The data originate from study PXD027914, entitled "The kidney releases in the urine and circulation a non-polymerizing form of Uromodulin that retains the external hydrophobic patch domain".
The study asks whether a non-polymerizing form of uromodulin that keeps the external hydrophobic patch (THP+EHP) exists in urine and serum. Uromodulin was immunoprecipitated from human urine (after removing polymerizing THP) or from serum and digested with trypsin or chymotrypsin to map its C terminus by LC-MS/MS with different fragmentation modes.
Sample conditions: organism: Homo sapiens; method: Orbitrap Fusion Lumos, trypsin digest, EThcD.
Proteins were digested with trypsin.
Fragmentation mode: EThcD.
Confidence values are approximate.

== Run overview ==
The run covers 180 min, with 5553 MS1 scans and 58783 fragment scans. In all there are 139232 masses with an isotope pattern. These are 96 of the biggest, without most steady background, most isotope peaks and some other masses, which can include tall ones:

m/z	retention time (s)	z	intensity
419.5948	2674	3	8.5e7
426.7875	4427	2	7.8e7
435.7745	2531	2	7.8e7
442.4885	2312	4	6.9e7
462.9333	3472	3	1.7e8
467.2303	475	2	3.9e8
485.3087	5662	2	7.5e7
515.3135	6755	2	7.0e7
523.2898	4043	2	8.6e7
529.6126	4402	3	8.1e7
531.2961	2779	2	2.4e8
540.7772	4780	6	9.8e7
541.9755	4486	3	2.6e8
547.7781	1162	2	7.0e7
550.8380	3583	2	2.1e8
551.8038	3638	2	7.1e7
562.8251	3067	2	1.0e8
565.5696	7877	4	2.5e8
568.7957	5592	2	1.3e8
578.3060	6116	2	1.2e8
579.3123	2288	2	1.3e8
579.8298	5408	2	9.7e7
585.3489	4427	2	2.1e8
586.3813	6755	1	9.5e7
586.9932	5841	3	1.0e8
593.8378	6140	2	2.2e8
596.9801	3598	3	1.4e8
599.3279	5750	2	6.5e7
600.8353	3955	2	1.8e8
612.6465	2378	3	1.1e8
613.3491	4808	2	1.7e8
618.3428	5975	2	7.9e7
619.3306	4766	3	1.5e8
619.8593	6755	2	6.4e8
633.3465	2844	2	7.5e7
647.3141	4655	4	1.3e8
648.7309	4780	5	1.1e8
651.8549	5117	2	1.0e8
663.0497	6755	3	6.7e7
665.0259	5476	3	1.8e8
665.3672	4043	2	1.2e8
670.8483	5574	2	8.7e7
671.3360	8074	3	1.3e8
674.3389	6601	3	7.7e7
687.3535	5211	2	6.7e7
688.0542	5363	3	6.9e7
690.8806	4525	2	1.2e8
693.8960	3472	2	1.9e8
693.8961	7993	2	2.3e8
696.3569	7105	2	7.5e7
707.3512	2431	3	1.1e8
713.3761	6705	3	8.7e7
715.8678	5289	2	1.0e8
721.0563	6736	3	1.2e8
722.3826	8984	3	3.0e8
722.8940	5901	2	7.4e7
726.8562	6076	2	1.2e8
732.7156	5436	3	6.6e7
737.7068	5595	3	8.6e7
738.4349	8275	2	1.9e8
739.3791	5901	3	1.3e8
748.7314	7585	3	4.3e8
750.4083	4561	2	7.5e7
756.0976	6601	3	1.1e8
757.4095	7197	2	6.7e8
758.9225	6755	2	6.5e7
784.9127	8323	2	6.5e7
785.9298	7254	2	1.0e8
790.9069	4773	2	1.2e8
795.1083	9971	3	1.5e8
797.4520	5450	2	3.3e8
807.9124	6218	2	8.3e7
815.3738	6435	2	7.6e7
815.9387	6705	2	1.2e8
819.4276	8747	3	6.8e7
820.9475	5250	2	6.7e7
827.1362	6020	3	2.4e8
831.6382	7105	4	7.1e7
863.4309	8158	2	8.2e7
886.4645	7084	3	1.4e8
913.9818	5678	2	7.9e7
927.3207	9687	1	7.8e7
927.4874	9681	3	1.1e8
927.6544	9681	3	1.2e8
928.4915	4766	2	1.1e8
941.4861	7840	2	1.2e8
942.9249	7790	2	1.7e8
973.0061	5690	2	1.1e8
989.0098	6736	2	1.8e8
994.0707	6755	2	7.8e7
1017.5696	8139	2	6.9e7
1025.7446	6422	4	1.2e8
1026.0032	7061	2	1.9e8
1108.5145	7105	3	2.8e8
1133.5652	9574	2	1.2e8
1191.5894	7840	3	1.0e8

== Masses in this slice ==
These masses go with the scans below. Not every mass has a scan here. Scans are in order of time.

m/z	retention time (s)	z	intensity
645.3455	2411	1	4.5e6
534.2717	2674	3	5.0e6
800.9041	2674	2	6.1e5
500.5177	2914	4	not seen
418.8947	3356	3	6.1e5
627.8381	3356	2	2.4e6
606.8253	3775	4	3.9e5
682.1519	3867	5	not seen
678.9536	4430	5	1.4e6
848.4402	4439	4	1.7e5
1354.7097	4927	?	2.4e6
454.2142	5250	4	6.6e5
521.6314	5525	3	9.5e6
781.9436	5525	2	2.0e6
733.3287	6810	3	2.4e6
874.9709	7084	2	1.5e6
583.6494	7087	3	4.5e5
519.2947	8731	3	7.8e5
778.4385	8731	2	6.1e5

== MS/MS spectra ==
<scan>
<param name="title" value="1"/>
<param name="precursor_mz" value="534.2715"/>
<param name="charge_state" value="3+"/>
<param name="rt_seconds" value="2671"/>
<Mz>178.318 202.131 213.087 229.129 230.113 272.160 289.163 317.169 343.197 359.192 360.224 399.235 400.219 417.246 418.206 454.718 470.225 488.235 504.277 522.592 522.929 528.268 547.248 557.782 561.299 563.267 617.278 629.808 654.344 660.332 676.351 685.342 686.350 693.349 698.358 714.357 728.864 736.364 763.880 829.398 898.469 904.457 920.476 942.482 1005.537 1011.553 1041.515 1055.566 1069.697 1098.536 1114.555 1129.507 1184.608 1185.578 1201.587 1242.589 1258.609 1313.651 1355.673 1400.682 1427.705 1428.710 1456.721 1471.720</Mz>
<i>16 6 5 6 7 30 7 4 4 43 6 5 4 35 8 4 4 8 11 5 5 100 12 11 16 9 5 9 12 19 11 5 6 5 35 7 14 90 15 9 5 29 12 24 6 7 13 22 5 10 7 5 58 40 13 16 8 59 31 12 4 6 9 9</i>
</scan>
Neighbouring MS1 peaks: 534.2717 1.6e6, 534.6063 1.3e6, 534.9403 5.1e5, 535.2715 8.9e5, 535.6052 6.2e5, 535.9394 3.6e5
Labelled peaks: {"202.13": "z2", "213.09": "b2-NH3", "230.11": "b2", "272.16": "int TLG", "289.16": "z3", "343.20": "b3", "359.19": "int TLGS", "360.22": "c3", "400.22": "b4", "417.25": "c4", "418.21": "z4", "454.72": "b9-NH3++", "470.23": "b5-NH3", "504.28": "c5", "528.27": "precursor-H2O+++", "547.25": "z5", "557.78": "y10++", "561.30": "c6", "563.27": "y5", "629.81": "y12++", "660.33": "z6", "676.35": "y6", "686.35": "y13++", "698.36": "c7", "728.86": "z14++", "736.36": "c14++", "829.40": "c8", "904.46": "z8", "920.48": "y8", "942.48": "c9", "1041.52": "z9", "1055.57": "c10", "1098.54": "z10", "1114.56": "y10", "1184.61": "c11", "1185.58": "z11", "1201.59": "y11", "1242.59": "z12", "1258.61": "y12", "1313.65": "c12", "1355.67": "z13", "1400.68": "c13", "1456.72": "z14", "1471.72": "c14"}
Possible identities:
- QTLGSGHMILEESAK (99%)

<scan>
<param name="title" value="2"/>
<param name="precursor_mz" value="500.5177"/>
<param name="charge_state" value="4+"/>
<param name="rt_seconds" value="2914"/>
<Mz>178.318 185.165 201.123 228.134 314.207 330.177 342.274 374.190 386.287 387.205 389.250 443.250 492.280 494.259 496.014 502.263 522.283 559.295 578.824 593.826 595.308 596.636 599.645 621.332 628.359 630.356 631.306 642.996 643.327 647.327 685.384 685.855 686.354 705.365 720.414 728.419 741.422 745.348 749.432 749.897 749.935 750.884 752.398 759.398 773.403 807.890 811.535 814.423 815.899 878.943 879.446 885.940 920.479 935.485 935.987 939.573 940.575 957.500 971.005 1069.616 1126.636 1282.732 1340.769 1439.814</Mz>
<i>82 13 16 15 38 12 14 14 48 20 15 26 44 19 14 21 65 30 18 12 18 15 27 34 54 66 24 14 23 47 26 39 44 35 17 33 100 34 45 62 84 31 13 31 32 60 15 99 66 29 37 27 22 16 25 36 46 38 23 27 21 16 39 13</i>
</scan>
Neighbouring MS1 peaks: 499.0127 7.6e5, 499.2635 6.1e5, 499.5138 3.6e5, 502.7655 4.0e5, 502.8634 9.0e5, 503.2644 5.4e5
Labelled peaks: {"185.17": "a2", "386.29": "c3", "496.01": "precursor-H2O++++", "502.26": "z4", "522.28": "c9++", "578.82": "c10++", "593.83": "y10++", "621.33": "z11++", "628.36": "c11++", "630.36": "c5", "631.31": "z5", "647.33": "y5", "685.38": "c12++", "685.86": "z12++", "686.35": "z12++ isotope", "745.35": "z6", "749.90": "c13++", "759.40": "c6", "807.89": "z14++", "814.42": "c14++", "815.90": "y14++", "878.94": "c15++", "879.45": "c15++ isotope", "885.94": "z15++", "935.49": "c16++", "935.99": "c16++ isotope", "957.50": "z8"}
Possible identities:
- LVRDEEAGRLVNEEELK (99%)

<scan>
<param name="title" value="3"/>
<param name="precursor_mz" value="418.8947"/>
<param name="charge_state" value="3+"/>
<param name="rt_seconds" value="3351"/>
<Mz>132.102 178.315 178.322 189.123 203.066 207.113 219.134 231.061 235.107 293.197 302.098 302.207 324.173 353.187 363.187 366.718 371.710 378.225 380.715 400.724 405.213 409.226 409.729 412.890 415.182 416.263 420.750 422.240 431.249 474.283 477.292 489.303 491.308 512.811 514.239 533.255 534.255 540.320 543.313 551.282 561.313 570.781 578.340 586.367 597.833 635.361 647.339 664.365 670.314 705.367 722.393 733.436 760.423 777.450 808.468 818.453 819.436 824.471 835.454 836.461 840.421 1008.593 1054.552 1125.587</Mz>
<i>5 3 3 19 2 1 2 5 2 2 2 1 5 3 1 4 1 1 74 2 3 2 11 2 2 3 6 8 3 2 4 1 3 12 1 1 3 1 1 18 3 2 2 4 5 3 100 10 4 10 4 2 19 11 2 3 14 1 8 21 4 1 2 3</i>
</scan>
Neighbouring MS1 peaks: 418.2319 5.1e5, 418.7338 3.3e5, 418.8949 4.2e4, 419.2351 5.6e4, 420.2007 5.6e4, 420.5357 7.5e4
Labelled peaks: {"203.07": "a2", "231.06": "b2", "302.10": "b3", "412.89": "precursor-H2O+++", "415.18": "b4", "416.26": "z4", "420.75": "y8++", "477.29": "y9++", "489.30": "y5", "512.81": "y10++", "533.26": "c5", "561.31": "y11-H2O++", "586.37": "z6", "670.31": "c6", "824.47": "z8", "840.42": "c8", "1008.59": "z10", "1054.55": "c10", "1125.59": "c11"}
Possible identities:
- DDAITHLGTIAK (90%)

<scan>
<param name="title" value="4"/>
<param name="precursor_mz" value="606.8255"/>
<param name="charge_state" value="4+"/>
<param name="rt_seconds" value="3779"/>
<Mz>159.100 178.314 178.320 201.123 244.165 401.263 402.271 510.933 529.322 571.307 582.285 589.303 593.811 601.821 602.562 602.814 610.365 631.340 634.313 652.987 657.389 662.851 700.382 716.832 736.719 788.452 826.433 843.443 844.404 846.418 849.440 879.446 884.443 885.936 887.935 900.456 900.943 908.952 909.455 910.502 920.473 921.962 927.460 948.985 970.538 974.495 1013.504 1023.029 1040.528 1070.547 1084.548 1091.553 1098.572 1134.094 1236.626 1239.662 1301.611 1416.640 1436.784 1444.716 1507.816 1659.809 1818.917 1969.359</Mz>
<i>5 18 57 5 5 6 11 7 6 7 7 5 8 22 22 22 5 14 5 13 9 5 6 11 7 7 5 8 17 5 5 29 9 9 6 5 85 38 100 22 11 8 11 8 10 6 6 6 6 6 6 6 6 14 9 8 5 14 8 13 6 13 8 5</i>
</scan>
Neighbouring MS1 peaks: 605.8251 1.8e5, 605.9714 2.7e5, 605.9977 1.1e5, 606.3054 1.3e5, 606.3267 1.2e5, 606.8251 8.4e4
Labelled peaks: {"159.10": "z1", "201.12": "b2", "529.32": "z4", "593.81": "z11++", "601.82": "y11++", "602.56": "precursor-NH3++++", "602.81": "b11-H2O++", "657.39": "z6", "736.72": "z20+++", "788.45": "c7", "843.44": "z8", "849.44": "c15++", "900.46": "b8", "920.47": "c17++", "927.46": "z17++", "948.99": "c18++", "1013.50": "c19++", "1040.53": "z19++", "1084.55": "y10-NH3", "1134.09": "c21++", "1239.66": "c11", "1436.78": "b13"}
Possible identities:
- ISQLISEEHGKTLEDAAGELKR (99%)

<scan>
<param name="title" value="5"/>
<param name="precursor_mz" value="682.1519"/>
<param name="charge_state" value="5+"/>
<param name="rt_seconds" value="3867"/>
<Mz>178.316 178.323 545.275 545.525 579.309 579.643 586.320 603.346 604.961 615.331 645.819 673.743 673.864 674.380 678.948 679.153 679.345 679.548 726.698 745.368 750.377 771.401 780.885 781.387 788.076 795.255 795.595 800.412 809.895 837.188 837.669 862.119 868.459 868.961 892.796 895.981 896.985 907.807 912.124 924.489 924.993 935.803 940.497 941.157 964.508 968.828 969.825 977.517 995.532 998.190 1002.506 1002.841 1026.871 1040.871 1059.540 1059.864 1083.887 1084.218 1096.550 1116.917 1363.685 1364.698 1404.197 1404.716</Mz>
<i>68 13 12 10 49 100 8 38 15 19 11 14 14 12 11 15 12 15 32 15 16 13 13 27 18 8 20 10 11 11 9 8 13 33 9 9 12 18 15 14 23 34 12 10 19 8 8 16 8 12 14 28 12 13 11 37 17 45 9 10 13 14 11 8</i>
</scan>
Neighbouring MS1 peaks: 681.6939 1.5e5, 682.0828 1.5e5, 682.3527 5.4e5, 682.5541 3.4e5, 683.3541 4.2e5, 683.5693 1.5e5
Labelled peaks: {"545.28": "y16+++", "586.32": "b6", "603.35": "c6", "645.82": "z12++", "674.38": "c7", "726.70": "y22+++", "745.37": "z14++", "750.38": "y23+++", "771.40": "c25+++", "780.89": "z15++", "788.08": "y24+++", "800.41": "c26+++", "895.98": "c19++", "912.12": "z28+++", "924.49": "c20++", "924.99": "c20++ isotope", "935.80": "z29+++", "940.50": "c30+++", "968.83": "z30+++", "995.53": "c22++", "1002.51": "z31+++", "1002.84": "z31+++ isotope", "1040.87": "c33+++", "1083.89": "c34+++", "1084.22": "c34+++ isotope", "1096.55": "z10"}
Possible identities:
- LTNGTVAAGM(+15.99)IIAPPVGHGGAAQHGSLAHVATEER (99%)

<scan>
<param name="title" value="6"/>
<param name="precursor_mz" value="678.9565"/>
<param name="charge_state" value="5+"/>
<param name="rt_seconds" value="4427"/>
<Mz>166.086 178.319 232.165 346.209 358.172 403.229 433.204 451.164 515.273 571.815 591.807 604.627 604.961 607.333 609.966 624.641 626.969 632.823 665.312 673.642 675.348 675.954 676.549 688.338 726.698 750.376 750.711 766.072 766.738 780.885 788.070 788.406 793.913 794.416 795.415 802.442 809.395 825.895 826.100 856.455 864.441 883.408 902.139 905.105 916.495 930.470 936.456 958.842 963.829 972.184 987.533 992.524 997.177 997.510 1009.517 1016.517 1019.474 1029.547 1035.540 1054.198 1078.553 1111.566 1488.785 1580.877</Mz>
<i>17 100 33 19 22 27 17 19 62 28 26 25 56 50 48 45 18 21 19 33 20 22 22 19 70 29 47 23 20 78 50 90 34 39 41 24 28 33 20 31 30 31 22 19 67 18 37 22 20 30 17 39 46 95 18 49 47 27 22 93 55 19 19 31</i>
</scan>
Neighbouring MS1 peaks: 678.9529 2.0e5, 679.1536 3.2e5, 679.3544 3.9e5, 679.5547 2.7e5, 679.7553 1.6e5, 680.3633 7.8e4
Relative to scan 5, the neutral mass is about 15.98 Da lighter. The peaks in common include that scan's y22+++, y23+++, y24+++ and z15++. Moved by the same mass, divided by the ion's charge: scan 5's c20++ to 916.50, c22++ to 987.53, c25+++ to 766.07, c33+++ to 1035.54, c34+++ to 1078.55.
Labelled peaks: {"232.17": "c2", "346.21": "c3", "403.23": "c4", "433.20": "y3", "604.63": "z18+++", "609.97": "y18+++", "675.35": "precursor-H2O^5", "688.34": "z6", "726.70": "y22+++", "750.38": "y23+++", "750.71": "y23+++ isotope", "766.07": "c25+++", "780.89": "z15++", "788.07": "y24+++", "788.41": "y24+++ isotope", "802.44": "c9", "809.40": "z16++", "856.46": "c28+++", "902.14": "c29+++", "916.50": "c20++", "930.47": "z29+++", "958.84": "c31+++", "987.53": "c22++", "992.52": "c32+++", "997.18": "z31+++", "997.51": "z31+++ isotope", "1009.52": "z9", "1029.55": "b11", "1035.54": "c33+++", "1054.20": "z33+++", "1078.55": "c34+++", "1580.88": "c17"}
Possible identities:
- LTNGTVAAGMIIAPPVGHGGAAQHGSLAHVATEER (99%)

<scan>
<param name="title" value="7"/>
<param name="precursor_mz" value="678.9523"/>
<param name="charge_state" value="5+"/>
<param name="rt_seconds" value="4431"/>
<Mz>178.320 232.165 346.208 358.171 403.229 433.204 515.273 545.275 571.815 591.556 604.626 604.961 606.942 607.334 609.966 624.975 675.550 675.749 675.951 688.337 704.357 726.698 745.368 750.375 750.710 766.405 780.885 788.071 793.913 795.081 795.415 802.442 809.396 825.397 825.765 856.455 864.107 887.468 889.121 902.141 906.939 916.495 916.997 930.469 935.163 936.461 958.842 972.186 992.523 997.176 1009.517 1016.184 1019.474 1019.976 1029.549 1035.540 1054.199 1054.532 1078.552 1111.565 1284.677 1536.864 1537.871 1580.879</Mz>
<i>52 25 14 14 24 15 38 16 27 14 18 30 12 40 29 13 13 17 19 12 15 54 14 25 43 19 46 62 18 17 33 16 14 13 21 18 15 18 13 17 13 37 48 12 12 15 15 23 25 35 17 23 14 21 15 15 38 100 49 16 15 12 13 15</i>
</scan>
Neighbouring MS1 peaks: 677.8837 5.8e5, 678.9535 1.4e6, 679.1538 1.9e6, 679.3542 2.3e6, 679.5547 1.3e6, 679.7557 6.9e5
Same precursor as scan 6 and at about the same time. The peaks in common include that scan's z6, z9, z15++, z16++, z18+++, z29+++, z31+++ and z33+++.
Labelled peaks: {"232.17": "c2", "346.21": "c3", "403.23": "c4", "433.20": "y3", "545.28": "y16+++", "604.63": "z18+++", "604.96": "z18+++ isotope", "609.97": "y18+++", "675.55": "precursor-NH3^5", "675.75": "precursor-NH3^5 isotope", "675.95": "precursor-NH3^5 2nd isotope", "688.34": "z6", "704.36": "y6", "726.70": "y22+++", "745.37": "z14++", "750.38": "y23+++", "750.71": "y23+++ isotope", "780.89": "z15++", "788.07": "y24+++", "795.08": "c26+++", "795.42": "c26+++ isotope", "802.44": "c9", "809.40": "z16++", "825.40": "z7", "825.77": "y25+++", "856.46": "c28+++", "864.11": "z26+++", "902.14": "c29+++", "916.50": "c20++", "917.00": "c20++ isotope", "930.47": "z29+++", "935.16": "c30+++", "958.84": "c31+++", "992.52": "c32+++", "997.18": "z31+++", "1009.52": "z9", "1016.18": "z32+++", "1035.54": "c33+++", "1054.20": "z33+++", "1054.53": "z33+++ isotope", "1078.55": "c34+++", "1580.88": "c17"}
Possible identities:
- LTNGTVAAGMIIAPPVGHGGAAQHGSLAHVATEER (99%)

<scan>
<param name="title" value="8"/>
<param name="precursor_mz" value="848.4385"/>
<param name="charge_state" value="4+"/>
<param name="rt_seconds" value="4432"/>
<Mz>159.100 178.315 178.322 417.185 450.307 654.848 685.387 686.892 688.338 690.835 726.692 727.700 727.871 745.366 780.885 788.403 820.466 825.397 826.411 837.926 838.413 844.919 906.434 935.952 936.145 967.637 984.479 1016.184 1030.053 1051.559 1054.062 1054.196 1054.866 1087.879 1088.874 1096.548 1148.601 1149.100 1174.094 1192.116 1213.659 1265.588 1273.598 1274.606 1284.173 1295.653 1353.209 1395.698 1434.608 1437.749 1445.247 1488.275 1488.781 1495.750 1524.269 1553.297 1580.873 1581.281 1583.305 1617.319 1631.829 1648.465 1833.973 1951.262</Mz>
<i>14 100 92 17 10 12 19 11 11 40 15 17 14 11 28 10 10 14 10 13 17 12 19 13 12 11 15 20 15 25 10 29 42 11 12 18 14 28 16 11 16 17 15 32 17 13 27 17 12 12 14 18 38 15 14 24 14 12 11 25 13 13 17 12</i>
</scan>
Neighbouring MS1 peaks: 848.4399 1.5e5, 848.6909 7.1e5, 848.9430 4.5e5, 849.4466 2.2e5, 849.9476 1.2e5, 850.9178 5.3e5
Same neutral mass as scan 7, at another charge and at about the same time. The peaks in common include that scan's c17, y22+++, z6, z7, z14++, z15++, z32+++ and z33+++.
Labelled peaks: {"159.10": "z1", "417.19": "z3", "688.34": "z6", "726.69": "y22+++", "745.37": "z14++", "780.89": "z15++", "825.40": "z7", "906.43": "z18++", "984.48": "z20++", "1016.18": "z32+++", "1051.56": "c23++", "1054.20": "z33+++", "1087.88": "z34+++", "1096.55": "z10", "1148.60": "c25++", "1149.10": "c25++ isotope", "1192.12": "c26++", "1213.66": "b13", "1284.17": "c28++", "1295.65": "z26++", "1437.75": "c31++", "1488.28": "c32++", "1488.78": "c32++ isotope", "1580.87": "c17", "1617.32": "c34++"}
Possible identities:
- LTNGTVAAGMIIAPPVGHGGAAQHGSLAHVATEER (99%)

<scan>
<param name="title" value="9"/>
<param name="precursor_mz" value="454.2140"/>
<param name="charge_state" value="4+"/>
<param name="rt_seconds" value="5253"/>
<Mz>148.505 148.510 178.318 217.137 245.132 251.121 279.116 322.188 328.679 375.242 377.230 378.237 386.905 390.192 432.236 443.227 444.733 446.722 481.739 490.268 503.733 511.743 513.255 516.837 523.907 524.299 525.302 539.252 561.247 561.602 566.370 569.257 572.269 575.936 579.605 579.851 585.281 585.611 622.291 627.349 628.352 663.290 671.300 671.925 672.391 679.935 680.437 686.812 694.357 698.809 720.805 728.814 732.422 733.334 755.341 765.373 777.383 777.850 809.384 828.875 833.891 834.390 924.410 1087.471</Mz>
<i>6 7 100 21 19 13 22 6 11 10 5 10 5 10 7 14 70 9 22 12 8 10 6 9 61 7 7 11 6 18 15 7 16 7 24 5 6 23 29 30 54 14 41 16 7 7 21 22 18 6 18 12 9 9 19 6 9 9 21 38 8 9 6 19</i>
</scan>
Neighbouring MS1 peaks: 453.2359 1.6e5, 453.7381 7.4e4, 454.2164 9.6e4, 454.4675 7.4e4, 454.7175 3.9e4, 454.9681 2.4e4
Labelled peaks: {"217.14": "a2", "245.13": "b2", "322.19": "y2", "375.24": "c3", "443.23": "z3", "490.27": "c4", "503.73": "z7++", "511.74": "y7++", "523.91": "y12+++", "561.25": "z8++", "561.60": "y13+++", "569.26": "y8++", "572.27": "z4", "622.29": "c10++", "663.29": "z10++", "671.30": "y10++", "686.81": "c11++", "694.36": "c6", "720.81": "z11++", "728.81": "y11++", "755.34": "c12++", "809.38": "c7", "828.88": "c13++", "833.89": "z13++", "834.39": "z13++ isotope", "924.41": "c8", "1087.47": "c9"}
Possible identities:
- MILDGFDDYREHFR (99%)

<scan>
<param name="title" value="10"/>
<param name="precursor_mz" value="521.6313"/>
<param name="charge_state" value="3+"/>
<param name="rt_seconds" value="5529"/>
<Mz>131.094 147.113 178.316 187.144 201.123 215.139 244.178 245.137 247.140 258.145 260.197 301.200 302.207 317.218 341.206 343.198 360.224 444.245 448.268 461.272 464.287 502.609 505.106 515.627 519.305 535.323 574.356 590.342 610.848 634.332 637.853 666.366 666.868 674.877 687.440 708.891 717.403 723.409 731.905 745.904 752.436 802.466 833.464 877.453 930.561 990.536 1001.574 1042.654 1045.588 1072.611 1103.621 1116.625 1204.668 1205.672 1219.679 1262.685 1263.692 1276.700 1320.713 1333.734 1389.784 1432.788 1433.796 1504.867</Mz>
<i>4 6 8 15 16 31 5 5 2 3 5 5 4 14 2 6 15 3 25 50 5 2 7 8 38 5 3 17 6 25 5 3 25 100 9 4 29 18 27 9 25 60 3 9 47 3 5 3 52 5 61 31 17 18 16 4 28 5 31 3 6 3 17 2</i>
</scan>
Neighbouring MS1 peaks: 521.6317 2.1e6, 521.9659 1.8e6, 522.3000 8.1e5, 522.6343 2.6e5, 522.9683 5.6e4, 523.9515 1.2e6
Labelled peaks: {"131.09": "z1", "147.11": "y1", "187.14": "a2", "215.14": "b2", "244.18": "z2", "260.20": "y2", "301.20": "z3", "302.21": "z3+H", "317.22": "y3", "343.20": "b3", "360.22": "c3", "444.25": "b4", "448.27": "z4", "461.27": "c4", "464.29": "y4", "515.63": "precursor-H2O+++", "519.31": "z5", "535.32": "y5", "574.36": "c5", "610.85": "y11++", "634.33": "z6", "666.37": "y12-NH3++", "666.87": "z12++", "674.88": "y12++", "687.44": "c6", "708.89": "b13++", "717.40": "c13++", "723.41": "z13++", "802.47": "c7", "877.45": "z8", "930.56": "c8", "990.54": "z9", "1045.59": "c9", "1103.62": "z10", "1116.63": "c10", "1204.67": "z11", "1205.67": "z11+H", "1262.69": "c11-H", "1263.69": "c11", "1320.71": "c12", "1333.73": "z12+H", "1432.79": "c13-H", "1433.80": "c13"}
Possible identities:
- TIQTLIDKDAFGLK (99%)

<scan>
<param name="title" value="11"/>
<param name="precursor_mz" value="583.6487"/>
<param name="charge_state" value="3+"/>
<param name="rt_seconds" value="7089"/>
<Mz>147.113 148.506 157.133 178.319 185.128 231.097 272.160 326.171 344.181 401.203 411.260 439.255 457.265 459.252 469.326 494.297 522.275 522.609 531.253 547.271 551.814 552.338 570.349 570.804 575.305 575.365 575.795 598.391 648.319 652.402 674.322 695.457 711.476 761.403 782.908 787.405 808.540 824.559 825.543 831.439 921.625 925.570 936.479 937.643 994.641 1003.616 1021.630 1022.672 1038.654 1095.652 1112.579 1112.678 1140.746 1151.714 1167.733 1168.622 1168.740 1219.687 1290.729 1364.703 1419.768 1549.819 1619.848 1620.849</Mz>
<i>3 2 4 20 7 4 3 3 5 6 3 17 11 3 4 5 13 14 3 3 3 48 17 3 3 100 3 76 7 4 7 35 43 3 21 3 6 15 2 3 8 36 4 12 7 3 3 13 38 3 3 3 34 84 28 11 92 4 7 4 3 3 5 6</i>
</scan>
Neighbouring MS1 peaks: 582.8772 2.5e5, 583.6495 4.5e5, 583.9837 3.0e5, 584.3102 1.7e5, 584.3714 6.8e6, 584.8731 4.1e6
Labelled peaks: {"147.11": "y1", "157.13": "a2", "185.13": "b2", "522.28": "y14+++", "522.61": "y14+++ isotope", "531.25": "z5", "547.27": "y5", "648.32": "y6", "761.40": "y7", "782.91": "y14++", "831.44": "z15++", "1219.69": "c11", "1290.73": "c12", "1364.70": "z12", "1419.77": "c13", "1619.85": "c15", "1620.85": "c15 isotope"}
Possible identities:
- AIPSYTLEIITAEEAK (90%)
Further peaks fit a co-eluting peptide: ETLLLPIAGLK, 2+, precursor 584.37. Ions: b2 231.10, b3 344.18, b4 457.27, b5 570.35, y6 598.39, y7 711.48, y8 824.56, y9 937.64, b10 1021.63

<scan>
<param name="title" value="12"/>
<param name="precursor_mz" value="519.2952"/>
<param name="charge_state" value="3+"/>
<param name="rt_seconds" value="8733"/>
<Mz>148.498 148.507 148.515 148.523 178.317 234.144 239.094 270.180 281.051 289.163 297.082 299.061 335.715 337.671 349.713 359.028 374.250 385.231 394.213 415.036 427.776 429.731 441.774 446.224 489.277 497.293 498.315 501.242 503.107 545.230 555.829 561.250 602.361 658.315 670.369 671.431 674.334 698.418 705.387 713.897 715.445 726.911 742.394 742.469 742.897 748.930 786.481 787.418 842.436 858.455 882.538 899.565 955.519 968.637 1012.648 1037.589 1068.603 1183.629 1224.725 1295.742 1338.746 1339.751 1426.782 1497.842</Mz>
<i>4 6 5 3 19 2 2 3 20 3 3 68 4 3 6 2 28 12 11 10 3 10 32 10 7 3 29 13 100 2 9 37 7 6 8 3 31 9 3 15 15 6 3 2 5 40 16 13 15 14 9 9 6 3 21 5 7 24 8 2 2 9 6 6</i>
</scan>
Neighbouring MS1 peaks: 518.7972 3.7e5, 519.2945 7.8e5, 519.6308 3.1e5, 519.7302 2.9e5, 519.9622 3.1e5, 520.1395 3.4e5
Labelled peaks: {"234.14": "y2", "337.67": "y6++", "349.71": "b6++", "374.25": "c3", "385.23": "b7++", "394.21": "y7++", "429.73": "y8++", "441.77": "b8++", "446.22": "y4", "489.28": "c4", "498.32": "b9++", "545.23": "z5", "555.83": "b10++", "561.25": "y5", "602.36": "c5", "658.32": "z6", "670.37": "z12++", "674.33": "y6", "698.42": "b6", "705.39": "b13++", "713.90": "c13++", "715.45": "c6", "726.91": "z13++", "786.48": "c7", "787.42": "y7", "842.44": "z8", "858.46": "y8", "882.54": "b8", "899.57": "c8", "955.52": "z9", "1012.65": "c9", "1068.60": "z10", "1183.63": "z11", "1224.73": "c11", "1338.75": "c12-H", "1339.75": "c12", "1426.78": "c13"}
Possible identities:
- SLRDIIALLDPDSK (99%)

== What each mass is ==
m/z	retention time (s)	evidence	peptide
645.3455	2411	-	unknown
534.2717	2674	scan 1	QTLGSGHMILEESAK
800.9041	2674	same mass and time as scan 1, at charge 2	QTLGSGHMILEESAK
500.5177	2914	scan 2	LVRDEEAGRLVNEEELK
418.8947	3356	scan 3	DDAITHLGTIAK
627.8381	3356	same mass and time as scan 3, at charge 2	DDAITHLGTIAK
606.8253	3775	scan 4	ISQLISEEHGKTLEDAAGELKR
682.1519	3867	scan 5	LTNGTVAAGM(+15.99)IIAPPVGHGGAAQHGSLAHVATEER
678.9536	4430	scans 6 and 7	LTNGTVAAGMIIAPPVGHGGAAQHGSLAHVATEER
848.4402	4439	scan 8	LTNGTVAAGMIIAPPVGHGGAAQHGSLAHVATEER
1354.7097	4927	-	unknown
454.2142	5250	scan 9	MILDGFDDYREHFR
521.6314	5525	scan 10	TIQTLIDKDAFGLK
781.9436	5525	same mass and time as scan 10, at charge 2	TIQTLIDKDAFGLK
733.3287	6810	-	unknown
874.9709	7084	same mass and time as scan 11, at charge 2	AIPSYTLEIITAEEAK
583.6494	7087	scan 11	AIPSYTLEIITAEEAK
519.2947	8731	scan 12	SLRDIIALLDPDSK
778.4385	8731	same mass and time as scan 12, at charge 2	SLRDIIALLDPDSK